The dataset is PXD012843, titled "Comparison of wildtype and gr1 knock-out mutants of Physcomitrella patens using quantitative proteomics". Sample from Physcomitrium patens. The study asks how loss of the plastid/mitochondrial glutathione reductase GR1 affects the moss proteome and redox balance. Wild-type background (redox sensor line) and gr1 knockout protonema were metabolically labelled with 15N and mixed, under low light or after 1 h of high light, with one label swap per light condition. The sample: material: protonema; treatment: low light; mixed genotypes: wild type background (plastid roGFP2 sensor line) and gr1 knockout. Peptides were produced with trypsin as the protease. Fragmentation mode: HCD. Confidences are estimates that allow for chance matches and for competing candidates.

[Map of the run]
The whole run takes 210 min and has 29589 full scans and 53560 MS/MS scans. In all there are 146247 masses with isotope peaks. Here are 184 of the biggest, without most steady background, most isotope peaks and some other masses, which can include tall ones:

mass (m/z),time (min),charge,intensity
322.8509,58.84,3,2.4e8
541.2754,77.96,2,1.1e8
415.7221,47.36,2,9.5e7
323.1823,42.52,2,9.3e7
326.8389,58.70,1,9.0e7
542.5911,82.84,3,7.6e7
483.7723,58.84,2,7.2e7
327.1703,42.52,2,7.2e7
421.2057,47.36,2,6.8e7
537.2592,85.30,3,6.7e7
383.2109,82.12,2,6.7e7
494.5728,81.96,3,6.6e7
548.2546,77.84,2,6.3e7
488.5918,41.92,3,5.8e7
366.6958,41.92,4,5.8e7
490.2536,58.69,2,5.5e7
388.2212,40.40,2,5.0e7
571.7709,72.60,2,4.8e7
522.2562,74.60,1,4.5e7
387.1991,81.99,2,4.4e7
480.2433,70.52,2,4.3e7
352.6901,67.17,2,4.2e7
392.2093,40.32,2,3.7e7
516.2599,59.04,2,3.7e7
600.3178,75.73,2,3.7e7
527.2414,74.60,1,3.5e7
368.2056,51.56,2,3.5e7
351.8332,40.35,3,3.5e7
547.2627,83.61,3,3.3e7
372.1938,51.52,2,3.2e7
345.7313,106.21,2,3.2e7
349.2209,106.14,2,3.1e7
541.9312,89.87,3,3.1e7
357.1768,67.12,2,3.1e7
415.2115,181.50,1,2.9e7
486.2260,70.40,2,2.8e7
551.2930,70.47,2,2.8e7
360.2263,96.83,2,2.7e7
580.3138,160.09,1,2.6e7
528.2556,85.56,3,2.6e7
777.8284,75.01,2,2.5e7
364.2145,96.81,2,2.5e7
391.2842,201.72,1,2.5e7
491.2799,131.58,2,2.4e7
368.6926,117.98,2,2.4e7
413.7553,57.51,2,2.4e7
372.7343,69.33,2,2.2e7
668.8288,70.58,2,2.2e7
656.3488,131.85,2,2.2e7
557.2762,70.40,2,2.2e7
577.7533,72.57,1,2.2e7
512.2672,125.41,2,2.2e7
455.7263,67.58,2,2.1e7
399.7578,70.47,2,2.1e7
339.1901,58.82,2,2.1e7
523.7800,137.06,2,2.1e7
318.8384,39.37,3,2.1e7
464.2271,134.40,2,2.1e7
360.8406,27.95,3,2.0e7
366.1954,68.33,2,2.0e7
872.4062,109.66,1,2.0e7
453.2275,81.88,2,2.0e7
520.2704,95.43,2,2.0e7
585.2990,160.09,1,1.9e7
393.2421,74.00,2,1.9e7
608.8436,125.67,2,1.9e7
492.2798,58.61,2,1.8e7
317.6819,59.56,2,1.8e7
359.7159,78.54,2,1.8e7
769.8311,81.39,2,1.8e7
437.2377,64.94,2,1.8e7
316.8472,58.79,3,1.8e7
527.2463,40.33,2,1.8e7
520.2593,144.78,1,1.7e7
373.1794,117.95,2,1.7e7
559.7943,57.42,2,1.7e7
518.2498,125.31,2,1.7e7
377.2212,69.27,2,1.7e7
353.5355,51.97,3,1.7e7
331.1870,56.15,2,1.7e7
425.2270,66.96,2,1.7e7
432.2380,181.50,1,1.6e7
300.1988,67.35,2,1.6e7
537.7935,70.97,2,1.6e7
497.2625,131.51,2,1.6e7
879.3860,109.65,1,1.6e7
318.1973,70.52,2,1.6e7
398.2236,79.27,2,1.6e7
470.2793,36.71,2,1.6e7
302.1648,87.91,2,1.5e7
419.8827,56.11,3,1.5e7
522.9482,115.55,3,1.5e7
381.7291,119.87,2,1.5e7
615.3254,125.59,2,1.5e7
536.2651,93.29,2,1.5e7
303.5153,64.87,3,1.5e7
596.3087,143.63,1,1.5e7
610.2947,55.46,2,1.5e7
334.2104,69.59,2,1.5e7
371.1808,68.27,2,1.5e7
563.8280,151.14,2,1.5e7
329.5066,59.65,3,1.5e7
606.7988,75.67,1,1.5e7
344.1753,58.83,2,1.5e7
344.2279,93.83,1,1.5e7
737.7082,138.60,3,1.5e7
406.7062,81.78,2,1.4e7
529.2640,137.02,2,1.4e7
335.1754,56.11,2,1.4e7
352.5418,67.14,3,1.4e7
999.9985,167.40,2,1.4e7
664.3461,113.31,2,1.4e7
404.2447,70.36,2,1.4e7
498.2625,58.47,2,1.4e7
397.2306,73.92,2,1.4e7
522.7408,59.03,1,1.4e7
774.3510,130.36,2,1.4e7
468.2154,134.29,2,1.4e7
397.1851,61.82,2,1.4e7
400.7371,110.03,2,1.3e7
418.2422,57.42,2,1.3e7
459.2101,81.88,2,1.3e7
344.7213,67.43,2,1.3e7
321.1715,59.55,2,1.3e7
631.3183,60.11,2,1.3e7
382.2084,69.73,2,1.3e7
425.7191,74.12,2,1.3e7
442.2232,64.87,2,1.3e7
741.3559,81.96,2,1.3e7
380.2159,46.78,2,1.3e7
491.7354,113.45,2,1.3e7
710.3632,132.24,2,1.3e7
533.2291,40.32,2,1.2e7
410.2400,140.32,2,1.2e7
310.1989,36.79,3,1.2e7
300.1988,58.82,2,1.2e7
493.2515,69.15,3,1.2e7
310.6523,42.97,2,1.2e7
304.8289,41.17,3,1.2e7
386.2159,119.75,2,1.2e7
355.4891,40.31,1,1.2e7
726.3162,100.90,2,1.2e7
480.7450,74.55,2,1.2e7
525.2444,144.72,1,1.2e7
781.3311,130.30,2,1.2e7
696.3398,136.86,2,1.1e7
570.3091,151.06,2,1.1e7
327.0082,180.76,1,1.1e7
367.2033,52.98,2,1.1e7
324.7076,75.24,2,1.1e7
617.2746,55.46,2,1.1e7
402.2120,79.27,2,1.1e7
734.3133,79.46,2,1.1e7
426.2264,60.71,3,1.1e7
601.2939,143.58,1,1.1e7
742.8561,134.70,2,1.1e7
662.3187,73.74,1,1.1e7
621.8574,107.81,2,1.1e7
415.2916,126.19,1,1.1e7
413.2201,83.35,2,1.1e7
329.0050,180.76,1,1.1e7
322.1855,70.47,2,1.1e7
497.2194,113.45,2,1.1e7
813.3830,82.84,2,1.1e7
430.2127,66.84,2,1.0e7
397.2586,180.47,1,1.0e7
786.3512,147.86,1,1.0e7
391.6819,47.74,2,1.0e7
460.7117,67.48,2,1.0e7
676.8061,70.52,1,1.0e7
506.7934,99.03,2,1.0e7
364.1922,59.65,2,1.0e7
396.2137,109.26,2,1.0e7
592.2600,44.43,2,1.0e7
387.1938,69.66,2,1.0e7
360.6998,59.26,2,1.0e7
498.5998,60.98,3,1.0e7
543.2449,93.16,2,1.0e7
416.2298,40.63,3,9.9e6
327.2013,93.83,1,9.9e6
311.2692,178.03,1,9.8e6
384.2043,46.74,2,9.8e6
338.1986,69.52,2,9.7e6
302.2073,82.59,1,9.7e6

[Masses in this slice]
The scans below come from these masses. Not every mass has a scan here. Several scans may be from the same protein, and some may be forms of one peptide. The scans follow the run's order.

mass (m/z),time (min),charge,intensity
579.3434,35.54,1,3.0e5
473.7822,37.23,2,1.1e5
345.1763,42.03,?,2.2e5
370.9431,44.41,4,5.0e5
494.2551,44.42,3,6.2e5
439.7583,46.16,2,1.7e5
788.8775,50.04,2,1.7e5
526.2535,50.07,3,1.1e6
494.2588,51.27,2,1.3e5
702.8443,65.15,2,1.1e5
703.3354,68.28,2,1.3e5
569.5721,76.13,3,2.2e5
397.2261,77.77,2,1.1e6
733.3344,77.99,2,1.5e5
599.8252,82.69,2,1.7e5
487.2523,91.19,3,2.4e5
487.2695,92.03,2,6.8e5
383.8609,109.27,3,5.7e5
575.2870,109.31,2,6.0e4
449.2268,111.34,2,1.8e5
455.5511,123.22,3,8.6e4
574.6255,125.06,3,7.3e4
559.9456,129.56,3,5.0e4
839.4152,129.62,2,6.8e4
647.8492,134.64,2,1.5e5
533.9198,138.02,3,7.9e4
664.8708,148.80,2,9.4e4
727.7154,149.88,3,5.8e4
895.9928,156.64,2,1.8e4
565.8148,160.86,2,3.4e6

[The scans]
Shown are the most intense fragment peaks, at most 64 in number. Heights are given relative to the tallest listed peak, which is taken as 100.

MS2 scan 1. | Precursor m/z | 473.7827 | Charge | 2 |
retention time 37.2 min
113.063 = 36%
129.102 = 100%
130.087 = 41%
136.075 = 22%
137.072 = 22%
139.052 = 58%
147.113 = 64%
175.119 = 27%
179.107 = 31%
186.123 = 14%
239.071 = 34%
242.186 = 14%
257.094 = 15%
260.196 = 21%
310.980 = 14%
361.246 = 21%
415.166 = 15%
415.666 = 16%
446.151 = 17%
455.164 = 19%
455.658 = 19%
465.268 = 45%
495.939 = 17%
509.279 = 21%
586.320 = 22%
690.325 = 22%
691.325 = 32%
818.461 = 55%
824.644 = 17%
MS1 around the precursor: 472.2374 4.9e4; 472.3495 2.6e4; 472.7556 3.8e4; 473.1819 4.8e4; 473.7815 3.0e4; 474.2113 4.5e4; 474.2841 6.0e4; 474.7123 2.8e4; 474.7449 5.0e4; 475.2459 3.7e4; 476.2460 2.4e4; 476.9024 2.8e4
Peptide: KGSDVVTIK, 99%
Protein: Pyruvate kinase (LOC112294523, A9TZX1)
Ions assigned: 129.10 y(1)-H2O | 130.09 y(1)-NH3 | 147.11 y(1) | 186.12 b(2) | 242.19 y(2)-H2O | 260.20 y(2) | 361.25 y(3) | 465.27 precursor-NH3^2 | 586.32 b(6) | 818.46 y(8)

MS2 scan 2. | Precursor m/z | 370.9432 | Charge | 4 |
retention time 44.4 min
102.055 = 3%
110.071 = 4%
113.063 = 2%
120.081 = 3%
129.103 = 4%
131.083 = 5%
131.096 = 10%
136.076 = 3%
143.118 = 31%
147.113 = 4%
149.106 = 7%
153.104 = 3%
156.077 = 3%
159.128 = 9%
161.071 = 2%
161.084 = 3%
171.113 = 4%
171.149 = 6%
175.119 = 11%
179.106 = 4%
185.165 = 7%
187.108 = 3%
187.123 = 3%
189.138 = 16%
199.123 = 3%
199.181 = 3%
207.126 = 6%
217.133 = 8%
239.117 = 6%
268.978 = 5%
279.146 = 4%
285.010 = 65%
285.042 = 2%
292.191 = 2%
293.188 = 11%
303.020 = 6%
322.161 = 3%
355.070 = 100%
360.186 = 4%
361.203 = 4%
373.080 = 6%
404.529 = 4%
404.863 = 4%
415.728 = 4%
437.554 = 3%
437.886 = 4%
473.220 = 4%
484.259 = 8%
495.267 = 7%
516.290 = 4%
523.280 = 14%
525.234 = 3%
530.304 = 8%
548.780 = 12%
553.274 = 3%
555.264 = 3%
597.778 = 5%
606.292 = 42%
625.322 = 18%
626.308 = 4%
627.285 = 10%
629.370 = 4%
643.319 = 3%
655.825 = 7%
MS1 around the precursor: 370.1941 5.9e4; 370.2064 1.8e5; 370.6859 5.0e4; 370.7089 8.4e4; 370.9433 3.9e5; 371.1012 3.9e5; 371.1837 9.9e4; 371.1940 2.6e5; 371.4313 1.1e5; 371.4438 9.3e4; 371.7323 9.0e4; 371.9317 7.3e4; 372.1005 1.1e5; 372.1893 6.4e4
Peptide: AVVDEHREELQR, 99%
Protein: CBS domain-containing protein (LOC112293903, A9REC2)
Ions assigned: 102.06 E immonium | 110.07 H immonium | 143.12 a(2) | 153.10 b(2)-H2O | 171.11 b(2) | 175.12 y(1) | 404.53 y(9)^3 | 404.86 y(9)^3+i | 415.73 y(6)^2 | 437.55 y(10)^3 | 437.89 y(10)^3+i | 484.26 y(7)^2 | 548.78 y(8)^2 | 597.78 y(9)-NH3^2 | 606.29 y(9)^2 | 655.83 y(10)^2

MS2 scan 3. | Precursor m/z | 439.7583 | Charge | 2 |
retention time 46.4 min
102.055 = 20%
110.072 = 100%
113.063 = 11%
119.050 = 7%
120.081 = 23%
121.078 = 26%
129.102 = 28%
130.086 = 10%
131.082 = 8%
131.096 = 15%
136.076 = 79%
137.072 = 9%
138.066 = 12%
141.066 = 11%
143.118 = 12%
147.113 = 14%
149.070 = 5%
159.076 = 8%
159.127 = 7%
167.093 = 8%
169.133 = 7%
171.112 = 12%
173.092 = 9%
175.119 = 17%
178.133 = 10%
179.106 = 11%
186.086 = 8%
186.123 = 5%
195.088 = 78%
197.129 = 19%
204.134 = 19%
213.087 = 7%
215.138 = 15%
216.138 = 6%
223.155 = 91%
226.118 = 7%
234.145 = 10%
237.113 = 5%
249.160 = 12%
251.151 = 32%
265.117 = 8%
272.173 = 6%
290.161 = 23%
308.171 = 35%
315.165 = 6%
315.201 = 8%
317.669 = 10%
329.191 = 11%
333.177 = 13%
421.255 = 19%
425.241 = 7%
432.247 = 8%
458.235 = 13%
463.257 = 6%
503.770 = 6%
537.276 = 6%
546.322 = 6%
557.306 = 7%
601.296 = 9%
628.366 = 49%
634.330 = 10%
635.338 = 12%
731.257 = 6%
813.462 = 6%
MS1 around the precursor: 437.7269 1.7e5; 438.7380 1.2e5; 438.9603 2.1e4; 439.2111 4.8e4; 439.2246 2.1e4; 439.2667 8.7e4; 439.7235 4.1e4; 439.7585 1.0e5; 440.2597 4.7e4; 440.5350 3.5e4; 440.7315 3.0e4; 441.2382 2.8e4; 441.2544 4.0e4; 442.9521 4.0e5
Peptide: HIPVVEGK, 99%
Protein: CBS domain-containing protein (LOC112293903, A9REC2)
Ions assigned: 102.06 E immonium | 110.07 H immonium | 129.10 y(1)-H2O | 130.09 y(1)-NH3 | 147.11 y(1) | 186.12 y(2)-H2O | 204.13 y(2) | 223.16 a(2) | 251.15 b(2) | 315.17 y(3)-H2O | 329.19 b(6)-H2O^2 | 333.18 y(3) | 425.24 internal-PVVE | 432.25 y(4) | 628.37 y(6)

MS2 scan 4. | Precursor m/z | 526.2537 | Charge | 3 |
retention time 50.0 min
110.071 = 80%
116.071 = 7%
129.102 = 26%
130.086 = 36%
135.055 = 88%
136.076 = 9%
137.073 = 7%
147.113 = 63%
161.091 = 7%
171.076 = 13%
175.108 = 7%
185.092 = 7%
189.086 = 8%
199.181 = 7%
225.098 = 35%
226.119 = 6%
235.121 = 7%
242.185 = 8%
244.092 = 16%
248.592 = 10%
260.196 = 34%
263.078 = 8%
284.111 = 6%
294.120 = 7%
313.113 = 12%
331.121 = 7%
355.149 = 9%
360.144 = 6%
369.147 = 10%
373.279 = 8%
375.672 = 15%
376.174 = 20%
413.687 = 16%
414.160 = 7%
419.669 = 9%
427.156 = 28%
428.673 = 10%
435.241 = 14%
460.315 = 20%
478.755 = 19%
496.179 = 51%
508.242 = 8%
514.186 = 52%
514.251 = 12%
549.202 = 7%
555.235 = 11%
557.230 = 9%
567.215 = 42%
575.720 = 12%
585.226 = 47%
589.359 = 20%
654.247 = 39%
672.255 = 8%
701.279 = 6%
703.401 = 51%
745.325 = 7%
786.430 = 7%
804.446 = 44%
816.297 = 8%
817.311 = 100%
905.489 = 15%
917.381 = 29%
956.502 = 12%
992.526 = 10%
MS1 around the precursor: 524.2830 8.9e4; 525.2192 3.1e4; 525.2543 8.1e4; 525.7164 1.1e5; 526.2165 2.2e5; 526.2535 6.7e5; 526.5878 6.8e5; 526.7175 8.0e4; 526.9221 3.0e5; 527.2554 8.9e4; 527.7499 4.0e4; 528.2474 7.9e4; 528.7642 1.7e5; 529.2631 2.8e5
Peptide: HSSDSASTTNESILK, 99%
Protein: Pyruvate kinase (LOC112296103, A9T5Z0)
Ions assigned: 110.07 H immonium | 129.10 y(1)-H2O | 130.09 y(1)-NH3 | 147.11 y(1) | 161.09 internal-ST-CO | 171.08 internal-ST-H2O | 189.09 internal-ST | 225.10 b(2) | 242.19 y(2)-H2O | 244.09 internal-NE | 248.59 b(5)-H2O^2 | 260.20 y(2) | 284.11 b(6)-H2O^2 | 294.12 b(3)-H2O | 373.28 y(3) | 427.16 b(4) | 428.67 b(9)-H2O^2 | 460.32 y(4) | 496.18 b(5)-H2O | 514.19 b(5) | 557.23 a(6) | 567.22 b(6)-H2O | 585.23 b(6) | 589.36 y(5) | 654.25 b(7)-H2O | 672.26 b(7) | 703.40 y(6) | 786.43 y(7)-H2O | 804.45 y(7) | 905.49 y(8) | 992.53 y(9)

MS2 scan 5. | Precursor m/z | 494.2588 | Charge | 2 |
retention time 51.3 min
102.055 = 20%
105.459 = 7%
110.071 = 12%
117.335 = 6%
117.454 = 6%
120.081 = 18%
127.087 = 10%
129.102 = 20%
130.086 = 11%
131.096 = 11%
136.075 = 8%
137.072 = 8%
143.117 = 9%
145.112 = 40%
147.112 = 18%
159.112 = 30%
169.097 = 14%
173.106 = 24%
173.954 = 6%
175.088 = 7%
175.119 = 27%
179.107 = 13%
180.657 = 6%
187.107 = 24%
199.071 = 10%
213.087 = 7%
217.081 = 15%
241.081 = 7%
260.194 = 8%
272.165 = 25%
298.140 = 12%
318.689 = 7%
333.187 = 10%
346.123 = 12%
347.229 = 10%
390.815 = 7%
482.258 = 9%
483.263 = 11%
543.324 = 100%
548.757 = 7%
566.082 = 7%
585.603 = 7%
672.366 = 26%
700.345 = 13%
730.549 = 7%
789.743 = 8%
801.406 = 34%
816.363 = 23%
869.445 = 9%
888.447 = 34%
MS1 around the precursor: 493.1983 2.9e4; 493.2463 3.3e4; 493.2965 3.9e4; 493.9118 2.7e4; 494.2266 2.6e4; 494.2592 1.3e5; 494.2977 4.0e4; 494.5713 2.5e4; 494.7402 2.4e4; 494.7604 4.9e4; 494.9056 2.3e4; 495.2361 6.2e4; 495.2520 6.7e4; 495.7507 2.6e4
Peptide: VSEEPISAR, 99%
Protein: Aminotransferase class I/classII large domain-containing protein (LOC112275594, A0A2K1L488)
Ions assigned: 102.06 E immonium | 159.11 a(2) | 169.10 b(2)-H2O | 175.12 y(1) | 187.11 b(2) | 199.07 internal-SE-H2O | 217.08 internal-SE | 272.17 y(5)^2 | 298.14 b(3)-H2O | 333.19 y(3) | 346.12 internal-SEE | 543.32 y(5) | 672.37 y(6) | 801.41 y(7) | 888.45 y(8)

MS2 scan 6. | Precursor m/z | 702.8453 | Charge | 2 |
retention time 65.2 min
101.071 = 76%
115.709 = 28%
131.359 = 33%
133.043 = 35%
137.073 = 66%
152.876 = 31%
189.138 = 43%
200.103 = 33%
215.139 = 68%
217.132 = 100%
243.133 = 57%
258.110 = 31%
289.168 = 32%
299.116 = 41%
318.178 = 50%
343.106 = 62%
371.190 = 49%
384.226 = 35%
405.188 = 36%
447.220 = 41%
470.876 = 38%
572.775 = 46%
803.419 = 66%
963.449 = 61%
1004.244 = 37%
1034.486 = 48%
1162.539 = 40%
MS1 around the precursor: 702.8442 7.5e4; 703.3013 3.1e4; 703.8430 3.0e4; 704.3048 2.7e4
Peptide: LEQAC(cam)VGTVENGK, 99%
Protein: Isocitrate dehydrogenase [NADP] (LOC112287777, A9TJK1)
Ions assigned: 101.07 Q immonium | 133.04 C(cam) immonium | 200.10 internal-QA | 215.14 a(2) | 243.13 b(2) | 318.18 y(3) | 371.19 b(3) | 447.22 y(4) | 572.78 y(11)-H2O^2 | 803.42 y(8) | 963.45 y(9) | 1034.49 y(10) | 1162.54 y(11)

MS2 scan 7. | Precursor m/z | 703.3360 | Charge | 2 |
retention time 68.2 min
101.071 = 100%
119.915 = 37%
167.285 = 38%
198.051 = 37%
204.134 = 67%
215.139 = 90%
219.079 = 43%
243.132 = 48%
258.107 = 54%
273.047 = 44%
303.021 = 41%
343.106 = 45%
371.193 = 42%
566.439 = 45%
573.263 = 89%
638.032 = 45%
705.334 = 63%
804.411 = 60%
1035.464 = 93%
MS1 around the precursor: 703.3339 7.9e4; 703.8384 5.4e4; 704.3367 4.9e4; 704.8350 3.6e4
Relative to scan 6, this peptide measures about 0.98 Da heavier. Shared peaks include scan 6's b(2) and b(3). Moved by the same mass: that scan's y(8) to 804.41, y(10) to 1035.46.
Peptide: LEQAC(cam)VGTVEN(deam)GK, 90%
Protein: Isocitrate dehydrogenase [NADP] (LOC112287777, A9TJK1)
Ions assigned: 101.07 Q immonium | 204.13 y(2) | 215.14 a(2) | 243.13 b(2) | 258.11 internal-EQ | 371.19 b(3) | 573.26 y(11)-H2O^2 | 705.33 y(7) | 804.41 y(8) | 1035.46 y(10)

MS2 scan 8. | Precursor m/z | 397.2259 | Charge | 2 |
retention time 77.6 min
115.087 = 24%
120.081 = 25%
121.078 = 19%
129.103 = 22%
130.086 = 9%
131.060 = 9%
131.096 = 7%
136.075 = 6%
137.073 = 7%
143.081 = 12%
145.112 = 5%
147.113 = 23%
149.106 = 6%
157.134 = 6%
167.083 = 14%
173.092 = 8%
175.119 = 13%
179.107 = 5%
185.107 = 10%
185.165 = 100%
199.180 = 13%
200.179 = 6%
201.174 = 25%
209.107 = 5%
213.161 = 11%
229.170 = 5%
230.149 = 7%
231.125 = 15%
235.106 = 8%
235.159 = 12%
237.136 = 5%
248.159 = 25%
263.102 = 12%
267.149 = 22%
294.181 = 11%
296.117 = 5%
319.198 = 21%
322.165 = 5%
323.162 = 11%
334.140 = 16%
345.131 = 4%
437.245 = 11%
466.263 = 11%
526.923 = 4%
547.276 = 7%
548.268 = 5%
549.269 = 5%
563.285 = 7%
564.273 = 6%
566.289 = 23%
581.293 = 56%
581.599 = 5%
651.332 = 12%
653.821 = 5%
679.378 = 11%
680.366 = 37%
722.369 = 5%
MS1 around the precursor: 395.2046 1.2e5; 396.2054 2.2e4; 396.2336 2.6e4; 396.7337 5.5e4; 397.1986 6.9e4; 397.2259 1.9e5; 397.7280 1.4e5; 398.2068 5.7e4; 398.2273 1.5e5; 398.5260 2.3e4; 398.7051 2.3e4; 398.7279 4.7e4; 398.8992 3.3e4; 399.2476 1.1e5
Peptide: LVDFATK, 99%
Protein: Isocitrate dehydrogenase [NADP] (LOC112287777, A9TJK1)
Ions assigned: 120.08 F immonium | 129.10 y(1)-H2O | 130.09 y(1)-NH3 | 147.11 y(1) | 173.09 internal-AT | 185.17 a(2) | 213.16 b(2) | 230.15 y(2)-H2O | 235.11 internal-DF-CO | 248.16 y(2) | 263.10 internal-DF | 319.20 y(3) | 334.14 internal-DFA | 466.26 y(4) | 563.29 y(5)-H2O | 564.27 y(5)-NH3 | 581.29 y(5) | 680.37 y(6)

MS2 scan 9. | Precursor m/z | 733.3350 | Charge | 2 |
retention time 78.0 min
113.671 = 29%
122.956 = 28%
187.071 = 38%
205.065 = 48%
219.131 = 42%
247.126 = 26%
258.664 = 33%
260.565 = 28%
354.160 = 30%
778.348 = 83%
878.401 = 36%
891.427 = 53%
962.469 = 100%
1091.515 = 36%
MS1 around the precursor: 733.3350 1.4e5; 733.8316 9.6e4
Peptide: GESTEALC(cam)SENIR, 90%
Protein: Aminotransferase class I/classII large domain-containing protein (LOC112275594, A0A2K1L488)
Ions assigned: 187.07 b(2) | 778.35 y(6) | 891.43 y(7) | 962.47 y(8) | 1091.52 y(9)

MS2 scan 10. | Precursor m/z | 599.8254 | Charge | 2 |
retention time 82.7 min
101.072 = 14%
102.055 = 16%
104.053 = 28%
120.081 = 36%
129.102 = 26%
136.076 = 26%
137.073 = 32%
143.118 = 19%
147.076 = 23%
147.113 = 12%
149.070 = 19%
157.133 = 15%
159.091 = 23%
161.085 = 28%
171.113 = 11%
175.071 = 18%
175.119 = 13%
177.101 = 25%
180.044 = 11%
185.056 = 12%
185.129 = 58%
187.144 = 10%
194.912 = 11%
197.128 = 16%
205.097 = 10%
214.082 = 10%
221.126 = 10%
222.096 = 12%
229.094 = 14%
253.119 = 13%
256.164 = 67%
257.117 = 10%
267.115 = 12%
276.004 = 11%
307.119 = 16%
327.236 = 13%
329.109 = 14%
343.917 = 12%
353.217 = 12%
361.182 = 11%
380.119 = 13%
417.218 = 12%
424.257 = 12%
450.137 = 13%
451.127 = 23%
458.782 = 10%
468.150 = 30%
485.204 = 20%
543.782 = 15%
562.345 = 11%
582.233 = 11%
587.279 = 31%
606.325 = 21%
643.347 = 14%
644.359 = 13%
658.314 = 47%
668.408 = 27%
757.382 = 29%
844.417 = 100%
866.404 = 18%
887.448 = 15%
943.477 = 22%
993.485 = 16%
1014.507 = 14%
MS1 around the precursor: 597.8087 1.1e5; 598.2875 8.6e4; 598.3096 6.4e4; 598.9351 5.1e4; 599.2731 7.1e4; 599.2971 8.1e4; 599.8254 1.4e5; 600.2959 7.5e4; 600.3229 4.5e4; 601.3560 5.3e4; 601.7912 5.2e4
Peptide: LAAVSVAPEGER, 99%
Protein: Inositol-pentakisphosphate 2-kinase (LOC112287501, A0A2K1LB59)
Ions assigned: 102.06 E immonium | 157.13 a(2) | 175.12 y(1) | 185.13 b(2) | 256.16 b(3) | 361.18 y(3) | 424.26 b(5)-H2O | 587.28 y(5) | 658.31 y(6) | 757.38 y(7) | 844.42 y(8) | 943.48 y(9) | 1014.51 y(10)

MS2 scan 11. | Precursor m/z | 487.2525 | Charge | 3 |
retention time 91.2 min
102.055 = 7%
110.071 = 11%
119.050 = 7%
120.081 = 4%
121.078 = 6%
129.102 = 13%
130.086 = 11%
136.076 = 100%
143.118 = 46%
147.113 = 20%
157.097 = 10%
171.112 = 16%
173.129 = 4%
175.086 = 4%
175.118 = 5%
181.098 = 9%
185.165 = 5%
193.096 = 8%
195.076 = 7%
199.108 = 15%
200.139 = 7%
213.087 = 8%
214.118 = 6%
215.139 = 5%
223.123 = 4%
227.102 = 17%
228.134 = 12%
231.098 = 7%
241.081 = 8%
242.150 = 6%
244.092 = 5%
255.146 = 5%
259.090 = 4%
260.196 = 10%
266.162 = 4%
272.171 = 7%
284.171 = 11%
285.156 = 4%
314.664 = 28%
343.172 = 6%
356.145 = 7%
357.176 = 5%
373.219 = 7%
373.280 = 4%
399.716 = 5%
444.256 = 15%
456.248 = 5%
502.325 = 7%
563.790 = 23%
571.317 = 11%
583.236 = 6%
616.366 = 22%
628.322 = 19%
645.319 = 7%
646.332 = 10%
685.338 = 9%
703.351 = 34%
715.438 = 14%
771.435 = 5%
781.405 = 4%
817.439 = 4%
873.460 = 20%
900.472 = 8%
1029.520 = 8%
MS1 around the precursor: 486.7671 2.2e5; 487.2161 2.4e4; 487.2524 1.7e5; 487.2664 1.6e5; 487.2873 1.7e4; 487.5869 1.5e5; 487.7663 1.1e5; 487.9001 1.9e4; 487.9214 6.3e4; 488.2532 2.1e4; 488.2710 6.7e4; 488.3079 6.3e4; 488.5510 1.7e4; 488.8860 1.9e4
Peptide: GLYPEESISTVHK, 99%
Protein: Pyruvate kinase (LOC112296103, A9T5Z0)
Ions assigned: 102.06 E immonium | 110.07 H immonium | 129.10 y(1)-H2O | 130.09 y(1)-NH3 | 136.08 Y immonium | 143.12 a(2) | 147.11 y(1) | 171.11 b(2) | 266.16 y(2)-H2O | 284.17 y(2) | 356.15 internal-PEE | 563.79 y(10)^2 | 571.32 y(5) | 645.32 y(11)^2 | 771.44 y(7) | 900.47 y(8) | 1029.52 y(9)

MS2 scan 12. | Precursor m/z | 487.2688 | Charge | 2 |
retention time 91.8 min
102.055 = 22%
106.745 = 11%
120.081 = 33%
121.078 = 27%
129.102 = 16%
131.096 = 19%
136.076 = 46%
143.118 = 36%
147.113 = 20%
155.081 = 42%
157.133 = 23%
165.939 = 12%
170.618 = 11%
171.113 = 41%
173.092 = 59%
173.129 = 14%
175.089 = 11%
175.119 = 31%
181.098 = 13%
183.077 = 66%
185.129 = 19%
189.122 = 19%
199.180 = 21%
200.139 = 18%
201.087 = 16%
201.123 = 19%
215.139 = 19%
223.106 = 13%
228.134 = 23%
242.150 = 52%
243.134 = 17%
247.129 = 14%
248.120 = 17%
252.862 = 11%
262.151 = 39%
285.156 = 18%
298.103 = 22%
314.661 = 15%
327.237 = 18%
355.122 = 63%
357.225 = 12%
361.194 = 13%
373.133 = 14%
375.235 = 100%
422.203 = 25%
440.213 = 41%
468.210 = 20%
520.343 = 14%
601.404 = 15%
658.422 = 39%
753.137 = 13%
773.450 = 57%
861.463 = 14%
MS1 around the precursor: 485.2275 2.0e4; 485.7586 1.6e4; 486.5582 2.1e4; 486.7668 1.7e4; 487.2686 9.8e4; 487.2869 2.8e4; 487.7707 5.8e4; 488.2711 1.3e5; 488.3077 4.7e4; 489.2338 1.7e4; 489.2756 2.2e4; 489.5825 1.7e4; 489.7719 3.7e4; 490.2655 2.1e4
Peptide: EADGIILSR, 99%
Protein: Pyruvate kinase (LOC112296103, A9T5Z0)
Ions assigned: 102.06 a(1) | 143.12 internal-GI-CO | 171.11 internal-GI | 173.09 a(2) | 173.13 internal-LS-CO | 175.12 y(1) | 183.08 b(2)-H2O | 201.09 b(2) | 201.12 internal-LS | 262.15 y(2) | 298.10 b(3)-H2O | 355.12 b(4)-H2O | 357.23 y(3)-H2O | 373.13 b(4) | 375.24 y(3) | 468.21 b(5)-H2O | 601.40 y(5) | 658.42 y(6) | 773.45 y(7)

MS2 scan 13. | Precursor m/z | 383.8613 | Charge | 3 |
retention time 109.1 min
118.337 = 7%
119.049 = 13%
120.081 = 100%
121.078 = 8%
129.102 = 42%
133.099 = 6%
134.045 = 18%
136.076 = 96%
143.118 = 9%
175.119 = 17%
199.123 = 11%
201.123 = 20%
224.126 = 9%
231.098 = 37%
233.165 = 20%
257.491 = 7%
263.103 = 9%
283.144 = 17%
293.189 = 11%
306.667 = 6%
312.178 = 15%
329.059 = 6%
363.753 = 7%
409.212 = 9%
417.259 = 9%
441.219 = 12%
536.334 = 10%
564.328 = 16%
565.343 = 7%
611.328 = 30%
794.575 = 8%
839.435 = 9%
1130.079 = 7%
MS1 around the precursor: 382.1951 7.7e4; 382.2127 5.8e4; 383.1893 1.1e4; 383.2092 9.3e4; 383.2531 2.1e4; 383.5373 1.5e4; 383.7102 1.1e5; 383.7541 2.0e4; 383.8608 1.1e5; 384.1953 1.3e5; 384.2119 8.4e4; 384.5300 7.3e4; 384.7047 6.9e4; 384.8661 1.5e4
Peptide: YFDLGIEHR, 98%
Protein: Isocitrate dehydrogenase [NADP] (LOC112287777, A9TJK1)
Ions assigned: 120.08 F immonium | 136.08 Y immonium | 175.12 y(1) | 263.10 internal-FD | 283.14 a(2) | 312.18 y(2) | 441.22 y(3) | 611.33 y(5) | 839.44 y(7)

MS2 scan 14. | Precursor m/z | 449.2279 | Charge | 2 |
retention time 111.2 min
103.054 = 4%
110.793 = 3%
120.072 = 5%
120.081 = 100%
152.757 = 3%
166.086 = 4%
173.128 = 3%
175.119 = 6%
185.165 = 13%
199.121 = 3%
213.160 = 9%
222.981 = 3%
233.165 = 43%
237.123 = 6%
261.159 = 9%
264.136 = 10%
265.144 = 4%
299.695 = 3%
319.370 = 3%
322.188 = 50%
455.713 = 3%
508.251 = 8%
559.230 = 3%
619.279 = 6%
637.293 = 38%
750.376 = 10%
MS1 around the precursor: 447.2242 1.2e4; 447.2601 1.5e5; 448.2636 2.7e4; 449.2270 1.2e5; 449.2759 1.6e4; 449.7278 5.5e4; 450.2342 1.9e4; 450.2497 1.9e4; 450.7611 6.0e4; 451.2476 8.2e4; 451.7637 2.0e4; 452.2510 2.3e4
Peptide: FLEADFR, 99%
Protein: Aminotransferase class I/classII large domain-containing protein (LOC112275594, A0A2K1L488)
Ions assigned: 120.08 F immonium | 175.12 y(1) | 233.17 a(2) | 261.16 b(2) | 322.19 y(2) | 508.25 y(4) | 619.28 y(5)-H2O | 637.29 y(5) | 750.38 y(6)

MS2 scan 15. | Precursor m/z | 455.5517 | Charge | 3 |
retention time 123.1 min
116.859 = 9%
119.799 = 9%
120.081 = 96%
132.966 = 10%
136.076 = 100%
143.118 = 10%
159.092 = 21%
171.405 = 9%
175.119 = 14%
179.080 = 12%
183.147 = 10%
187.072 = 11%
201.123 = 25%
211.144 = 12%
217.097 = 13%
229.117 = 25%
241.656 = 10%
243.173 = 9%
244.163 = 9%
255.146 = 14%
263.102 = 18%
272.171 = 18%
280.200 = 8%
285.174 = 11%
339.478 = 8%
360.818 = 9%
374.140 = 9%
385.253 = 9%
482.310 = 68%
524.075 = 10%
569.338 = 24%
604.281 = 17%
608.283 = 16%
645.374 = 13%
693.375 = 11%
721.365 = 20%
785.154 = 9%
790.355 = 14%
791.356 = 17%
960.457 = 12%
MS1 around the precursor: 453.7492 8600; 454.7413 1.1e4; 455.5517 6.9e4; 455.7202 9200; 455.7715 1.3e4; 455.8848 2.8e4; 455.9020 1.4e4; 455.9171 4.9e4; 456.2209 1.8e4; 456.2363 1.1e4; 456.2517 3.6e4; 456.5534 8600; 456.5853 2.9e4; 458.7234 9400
Peptide: FDAAGIWYEHR, 80%
Protein: Isocitrate dehydrogenase [NADP] (LOC112287777, A9TJK1), if the peptide is right
Ions assigned: 120.08 F immonium | 136.08 Y immonium | 159.09 W immonium | 175.12 y(1) | 263.10 b(2) | 604.28 y(4) | 790.36 y(5) | 960.46 y(7)

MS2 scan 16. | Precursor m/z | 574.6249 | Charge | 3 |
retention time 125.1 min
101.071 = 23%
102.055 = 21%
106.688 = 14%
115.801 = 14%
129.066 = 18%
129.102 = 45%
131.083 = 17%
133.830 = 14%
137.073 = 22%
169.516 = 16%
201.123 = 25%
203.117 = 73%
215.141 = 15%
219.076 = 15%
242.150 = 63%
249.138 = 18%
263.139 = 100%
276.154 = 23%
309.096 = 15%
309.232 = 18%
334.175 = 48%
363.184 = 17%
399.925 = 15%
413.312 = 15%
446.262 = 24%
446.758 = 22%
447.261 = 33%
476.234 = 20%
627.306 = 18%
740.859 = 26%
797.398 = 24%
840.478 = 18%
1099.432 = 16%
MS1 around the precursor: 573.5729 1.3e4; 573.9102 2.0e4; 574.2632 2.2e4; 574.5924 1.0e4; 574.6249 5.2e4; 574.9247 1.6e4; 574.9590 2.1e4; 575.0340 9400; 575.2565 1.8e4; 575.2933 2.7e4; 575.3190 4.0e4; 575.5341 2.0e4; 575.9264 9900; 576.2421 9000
Peptide: GALDLSFKDEAVAEEK, 90%
Protein: Aminotransferase class I/classII large domain-containing protein (LOC112275594, A0A2K1L488)
Ions assigned: 101.07 a(2) | 102.06 E immonium | 129.07 b(2) | 129.10 y(1)-H2O | 242.15 b(3) | 276.15 y(2) | 476.23 y(4) | 740.86 y(13)^2 | 797.40 y(14)^2

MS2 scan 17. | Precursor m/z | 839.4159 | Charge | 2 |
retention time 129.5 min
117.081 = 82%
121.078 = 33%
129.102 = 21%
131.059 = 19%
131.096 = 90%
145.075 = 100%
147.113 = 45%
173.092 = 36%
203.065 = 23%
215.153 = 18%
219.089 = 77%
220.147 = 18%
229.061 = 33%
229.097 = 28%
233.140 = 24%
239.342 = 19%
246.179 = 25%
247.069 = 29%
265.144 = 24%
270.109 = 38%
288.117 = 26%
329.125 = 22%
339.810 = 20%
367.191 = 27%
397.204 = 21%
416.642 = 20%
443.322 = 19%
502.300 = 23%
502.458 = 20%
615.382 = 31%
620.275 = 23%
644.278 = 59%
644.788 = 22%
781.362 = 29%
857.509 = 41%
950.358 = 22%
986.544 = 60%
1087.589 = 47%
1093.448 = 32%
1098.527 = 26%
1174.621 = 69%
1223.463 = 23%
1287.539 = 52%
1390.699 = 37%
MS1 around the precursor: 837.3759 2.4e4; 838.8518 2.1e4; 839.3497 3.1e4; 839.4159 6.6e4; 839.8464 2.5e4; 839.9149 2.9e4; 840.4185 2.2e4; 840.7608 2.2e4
Peptide: ATDSESTEEILNAAVK, 99%
Protein: Pyruvate kinase (LOC112294523, A9TZX1)
Ions assigned: 129.10 y(1)-H2O | 147.11 y(1) | 173.09 b(2) | 246.18 y(2) | 270.11 b(3)-H2O | 288.12 b(3) | 502.30 y(5) | 615.38 y(6) | 857.51 y(8) | 950.36 b(9) | 986.54 y(9) | 1087.59 y(10) | 1174.62 y(11) | 1390.70 y(13)

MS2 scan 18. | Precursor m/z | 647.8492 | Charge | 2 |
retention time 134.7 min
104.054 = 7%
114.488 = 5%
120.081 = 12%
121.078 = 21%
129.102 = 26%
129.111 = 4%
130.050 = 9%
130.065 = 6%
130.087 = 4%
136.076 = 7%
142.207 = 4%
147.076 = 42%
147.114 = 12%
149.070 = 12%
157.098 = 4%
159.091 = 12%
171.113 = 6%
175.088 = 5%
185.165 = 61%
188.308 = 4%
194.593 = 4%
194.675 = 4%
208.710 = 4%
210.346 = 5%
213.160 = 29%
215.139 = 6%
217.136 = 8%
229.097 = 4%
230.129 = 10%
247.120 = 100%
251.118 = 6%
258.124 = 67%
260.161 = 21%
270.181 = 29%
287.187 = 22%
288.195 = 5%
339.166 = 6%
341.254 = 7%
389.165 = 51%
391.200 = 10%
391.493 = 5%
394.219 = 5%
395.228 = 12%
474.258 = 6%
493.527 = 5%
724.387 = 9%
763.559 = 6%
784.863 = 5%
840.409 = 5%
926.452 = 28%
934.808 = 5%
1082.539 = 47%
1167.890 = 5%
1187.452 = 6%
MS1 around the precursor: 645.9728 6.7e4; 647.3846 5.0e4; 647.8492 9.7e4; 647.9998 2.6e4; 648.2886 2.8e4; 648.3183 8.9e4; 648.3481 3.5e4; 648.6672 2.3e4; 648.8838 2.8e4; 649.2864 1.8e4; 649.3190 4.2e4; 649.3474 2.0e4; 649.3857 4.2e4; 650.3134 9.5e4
Peptide: VLGVSDESITFK, 99%
Protein: NADH:ubiquinone reductase (non-electrogenic) (LOC112294572, A0A2K1J4N3)
Ions assigned: 120.08 F immonium | 129.10 y(1)-H2O | 130.09 y(1)-NH3 | 147.11 y(1) | 185.17 a(2) | 213.16 b(2) | 270.18 b(3) | 395.23 y(3) | 724.39 y(6) | 926.45 y(8) | 1082.54 y(10)

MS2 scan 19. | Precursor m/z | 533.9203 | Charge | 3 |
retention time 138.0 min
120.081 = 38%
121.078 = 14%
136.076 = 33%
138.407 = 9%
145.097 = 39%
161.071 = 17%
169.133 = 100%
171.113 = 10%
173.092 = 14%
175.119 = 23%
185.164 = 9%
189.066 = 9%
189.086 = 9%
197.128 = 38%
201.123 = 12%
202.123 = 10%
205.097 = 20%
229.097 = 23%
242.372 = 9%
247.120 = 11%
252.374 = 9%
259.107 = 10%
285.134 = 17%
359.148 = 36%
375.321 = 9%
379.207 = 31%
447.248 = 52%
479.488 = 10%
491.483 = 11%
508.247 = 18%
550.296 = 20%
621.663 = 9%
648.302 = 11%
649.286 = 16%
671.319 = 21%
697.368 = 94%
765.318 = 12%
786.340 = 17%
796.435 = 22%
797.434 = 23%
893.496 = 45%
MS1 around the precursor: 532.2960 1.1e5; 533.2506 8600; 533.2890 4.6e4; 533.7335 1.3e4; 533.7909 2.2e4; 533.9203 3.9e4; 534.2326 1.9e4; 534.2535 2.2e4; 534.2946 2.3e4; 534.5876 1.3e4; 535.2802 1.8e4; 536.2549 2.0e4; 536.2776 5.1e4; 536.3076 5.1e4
Peptide: FHDLSLTDYEGFR, 99%
Protein: Aminotransferase class I/classII large domain-containing protein (LOC112275594, A0A2K1L488)
Ions assigned: 120.08 F immonium | 136.08 Y immonium | 175.12 y(1) | 285.13 b(2) | 379.21 y(3) | 508.25 y(4) | 671.32 y(5) | 786.34 y(6)

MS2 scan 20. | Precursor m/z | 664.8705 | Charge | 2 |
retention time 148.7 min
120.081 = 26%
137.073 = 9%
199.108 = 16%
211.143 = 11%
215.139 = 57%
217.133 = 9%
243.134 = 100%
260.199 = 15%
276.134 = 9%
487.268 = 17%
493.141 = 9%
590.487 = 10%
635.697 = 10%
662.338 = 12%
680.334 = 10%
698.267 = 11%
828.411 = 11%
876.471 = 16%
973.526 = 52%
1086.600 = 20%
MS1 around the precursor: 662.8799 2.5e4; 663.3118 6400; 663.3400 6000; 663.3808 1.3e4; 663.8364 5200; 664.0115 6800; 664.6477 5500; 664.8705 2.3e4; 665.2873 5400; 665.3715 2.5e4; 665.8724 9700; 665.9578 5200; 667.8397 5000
Peptide: IELPTLSEADLK, 90%
Protein: a variant or close relative of Pyruvate kinase (LOC112296103, A9T5Z0)
Ions assigned: 199.11 internal-PT | 211.14 internal-LP | 215.14 a(2) | 243.13 b(2) | 260.20 y(2) | 487.27 y(9)^2 | 662.34 y(6) | 876.47 y(8) | 973.53 y(9) | 1086.60 y(10)

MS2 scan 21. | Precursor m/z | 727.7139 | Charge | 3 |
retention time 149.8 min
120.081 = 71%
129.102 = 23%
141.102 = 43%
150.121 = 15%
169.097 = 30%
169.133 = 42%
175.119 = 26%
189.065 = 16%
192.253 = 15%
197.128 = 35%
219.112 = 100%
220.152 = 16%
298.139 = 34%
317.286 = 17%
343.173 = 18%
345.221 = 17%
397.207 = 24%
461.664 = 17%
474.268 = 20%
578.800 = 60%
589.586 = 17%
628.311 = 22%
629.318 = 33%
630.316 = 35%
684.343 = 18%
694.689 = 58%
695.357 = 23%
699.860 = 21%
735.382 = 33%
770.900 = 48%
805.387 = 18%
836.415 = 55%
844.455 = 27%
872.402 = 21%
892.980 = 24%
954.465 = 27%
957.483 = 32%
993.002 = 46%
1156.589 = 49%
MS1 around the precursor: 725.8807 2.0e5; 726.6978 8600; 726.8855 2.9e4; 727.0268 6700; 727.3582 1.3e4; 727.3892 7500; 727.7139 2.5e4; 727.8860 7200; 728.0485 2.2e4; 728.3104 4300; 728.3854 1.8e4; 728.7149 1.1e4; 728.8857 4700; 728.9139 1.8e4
Peptide: VPAEIMAALEPIKDNDEAVR, 99%
Protein: methylenetetrahydrofolate reductase (NADH) (LOC112276809, A9U4S7)
Ions assigned: 141.10 internal-PA-CO | 169.10 internal-PA | 169.13 a(2) | 175.12 y(1) | 197.13 b(2) | 298.14 internal-PAE | 343.17 y(6)-H2O^2 | 345.22 y(3) | 397.21 b(4) | 474.27 y(4) | 578.80 y(10)^2 | 694.69 y(19)^3 | 699.86 y(12)^2 | 735.38 y(13)^2 | 770.90 y(14)^2 | 836.42 y(15)^2 | 892.98 y(16)^2 | 954.47 b(18)^2 | 957.48 y(17)^2 | 993.00 y(18)^2 | 1156.59 y(10)

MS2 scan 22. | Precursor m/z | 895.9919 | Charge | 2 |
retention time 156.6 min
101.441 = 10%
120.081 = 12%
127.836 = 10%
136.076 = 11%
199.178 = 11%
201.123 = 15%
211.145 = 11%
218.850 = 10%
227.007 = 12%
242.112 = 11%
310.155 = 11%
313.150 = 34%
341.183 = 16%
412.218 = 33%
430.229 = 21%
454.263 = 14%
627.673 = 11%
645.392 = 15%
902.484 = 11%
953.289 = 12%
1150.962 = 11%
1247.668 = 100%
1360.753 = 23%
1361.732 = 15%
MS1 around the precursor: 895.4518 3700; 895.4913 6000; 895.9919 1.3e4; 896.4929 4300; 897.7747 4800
Peptide: ASATVLPLNYDGLASAVK isolated at M+1, 60%
Protein: Pyruvate kinase (LOC112296103, A9T5Z0), if the peptide is right
Ions assigned: 136.08 Y immonium | 201.12 internal-TV | 211.15 internal-LP | 313.15 b(4)-H2O | 412.22 b(5)-H2O | 430.23 b(5) | 645.39 y(7) | 1247.67 y(12) | 1360.75 y(13)

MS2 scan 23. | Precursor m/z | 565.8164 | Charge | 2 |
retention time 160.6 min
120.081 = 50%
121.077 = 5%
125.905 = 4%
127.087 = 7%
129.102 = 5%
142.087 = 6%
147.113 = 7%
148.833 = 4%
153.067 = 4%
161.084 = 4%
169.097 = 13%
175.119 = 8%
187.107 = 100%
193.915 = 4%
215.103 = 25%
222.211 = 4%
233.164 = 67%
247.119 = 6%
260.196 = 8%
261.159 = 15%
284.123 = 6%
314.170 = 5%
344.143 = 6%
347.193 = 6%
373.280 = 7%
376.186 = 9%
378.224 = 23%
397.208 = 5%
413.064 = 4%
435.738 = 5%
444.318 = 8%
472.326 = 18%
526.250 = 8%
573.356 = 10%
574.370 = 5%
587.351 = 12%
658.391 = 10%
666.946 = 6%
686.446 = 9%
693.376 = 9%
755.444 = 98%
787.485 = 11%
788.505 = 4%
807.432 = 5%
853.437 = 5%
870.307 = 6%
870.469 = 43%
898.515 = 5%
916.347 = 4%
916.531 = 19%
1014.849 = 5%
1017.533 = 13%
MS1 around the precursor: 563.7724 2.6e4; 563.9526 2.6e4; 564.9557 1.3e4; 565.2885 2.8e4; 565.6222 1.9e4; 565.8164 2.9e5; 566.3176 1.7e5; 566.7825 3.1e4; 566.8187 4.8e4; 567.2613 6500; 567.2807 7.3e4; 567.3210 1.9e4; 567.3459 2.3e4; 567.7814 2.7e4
Peptide: DVETIEALLK, 90%
Protein: Pyruvate kinase (LOC112296103, A9T5Z0)
Ions assigned: 129.10 y(1)-H2O | 147.11 y(1) | 187.11 a(2) | 215.10 b(2) | 260.20 y(2) | 314.17 internal-IEA | 344.14 b(3) | 373.28 y(3) | 444.32 y(4) | 573.36 y(5) | 686.45 y(6) | 787.49 y(7) | 853.44 b(8)-H2O | 898.52 y(8)-H2O | 916.53 y(8)

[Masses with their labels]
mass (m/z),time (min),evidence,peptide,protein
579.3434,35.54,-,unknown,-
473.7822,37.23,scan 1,KGSDVVTIK,Pyruvate kinase (A9TZX1)
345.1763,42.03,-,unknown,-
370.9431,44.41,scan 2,AVVDEHREELQR,CBS domain-containing protein (A9REC2)
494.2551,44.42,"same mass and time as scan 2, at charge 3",AVVDEHREELQR,CBS domain-containing protein (A9REC2)
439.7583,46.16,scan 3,HIPVVEGK,CBS domain-containing protein (A9REC2)
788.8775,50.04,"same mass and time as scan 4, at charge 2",HSSDSASTTNESILK,Pyruvate kinase (A9T5Z0)
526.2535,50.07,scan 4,HSSDSASTTNESILK,Pyruvate kinase (A9T5Z0)
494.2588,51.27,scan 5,VSEEPISAR,Aminotransferase class I/classII large domain-containing protein (A0A2K1L488)
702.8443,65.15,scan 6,LEQAC(cam)VGTVENGK,Isocitrate dehydrogenase [NADP] (A9TJK1)
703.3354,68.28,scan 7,LEQAC(cam)VGTVEN(deam)GK,Isocitrate dehydrogenase [NADP] (A9TJK1)
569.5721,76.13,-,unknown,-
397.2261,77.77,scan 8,LVDFATK,Isocitrate dehydrogenase [NADP] (A9TJK1)
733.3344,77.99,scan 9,GESTEALC(cam)SENIR,Aminotransferase class I/classII large domain-containing protein (A0A2K1L488)
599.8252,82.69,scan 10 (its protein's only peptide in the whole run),LAAVSVAPEGER,Inositol-pentakisphosphate 2-kinase (A0A2K1LB59) (rests on one peptide)
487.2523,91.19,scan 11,GLYPEESISTVHK,Pyruvate kinase (A9T5Z0)
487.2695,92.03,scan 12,EADGIILSR,Pyruvate kinase (A9T5Z0)
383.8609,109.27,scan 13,YFDLGIEHR,Isocitrate dehydrogenase [NADP] (A9TJK1)
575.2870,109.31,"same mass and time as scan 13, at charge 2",YFDLGIEHR,Isocitrate dehydrogenase [NADP] (A9TJK1)
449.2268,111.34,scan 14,FLEADFR,Aminotransferase class I/classII large domain-containing protein (A0A2K1L488)
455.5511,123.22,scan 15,FDAAGIWYEHR (uncertain),"Isocitrate dehydrogenase [NADP] (A9TJK1), if the peptide is right"
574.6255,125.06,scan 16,GALDLSFKDEAVAEEK,Aminotransferase class I/classII large domain-containing protein (A0A2K1L488)
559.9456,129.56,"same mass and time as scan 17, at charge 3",ATDSESTEEILNAAVK,Pyruvate kinase (A9TZX1)
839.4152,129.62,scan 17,ATDSESTEEILNAAVK,Pyruvate kinase (A9TZX1)
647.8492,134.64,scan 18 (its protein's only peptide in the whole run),VLGVSDESITFK,NADH:ubiquinone reductase (non-electrogenic) (A0A2K1J4N3) (rests on one peptide)
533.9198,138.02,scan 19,FHDLSLTDYEGFR,Aminotransferase class I/classII large domain-containing protein (A0A2K1L488)
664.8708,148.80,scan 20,IELPTLSEADLK,a variant or close relative of Pyruvate kinase (A9T5Z0)
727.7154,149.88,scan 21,VPAEIMAALEPIKDNDEAVR,methylenetetrahydrofolate reductase (NADH) (A9U4S7)
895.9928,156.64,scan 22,ASATVLPLNYDGLASAVK isolated at M+1 (uncertain),"Pyruvate kinase (A9T5Z0), if the peptide is right"
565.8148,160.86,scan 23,DVETIEALLK,Pyruvate kinase (A9T5Z0)

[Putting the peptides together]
- Scans 1 and 17: 2 peptides of Pyruvate kinase (LOC112294523, A9TZX1). These scans cover residues 222-230 and 468-483 of its 520 residues.
- Scans 2 and 3: 2 peptides of CBS domain-containing protein (LOC112293903, A9REC2). These scans cover residues 167-174 and 188-199 of its 208 residues.
- Scans 4, 11, 12, 20 and 23: 5 peptides of Pyruvate kinase (LOC112296103, A9T5Z0) or of its close relatives. Scan 22 may belong here too.
- Scans 5, 9, 14, 16 and 19: 5 peptides of Aminotransferase class I/classII large domain-containing protein (LOC112275594, A0A2K1L488). These scans cover residues 71-83, 337-345, 390-405, 803-809 and 1021-1033 of its 1082 residues.
- Scans 6, 7, 8 and 13: 3 peptides of Isocitrate dehydrogenase [NADP] (LOC112287777, A9TJK1). These scans cover residues 43-51 and 355-374 of its 411 residues. Scan 15 may belong here too.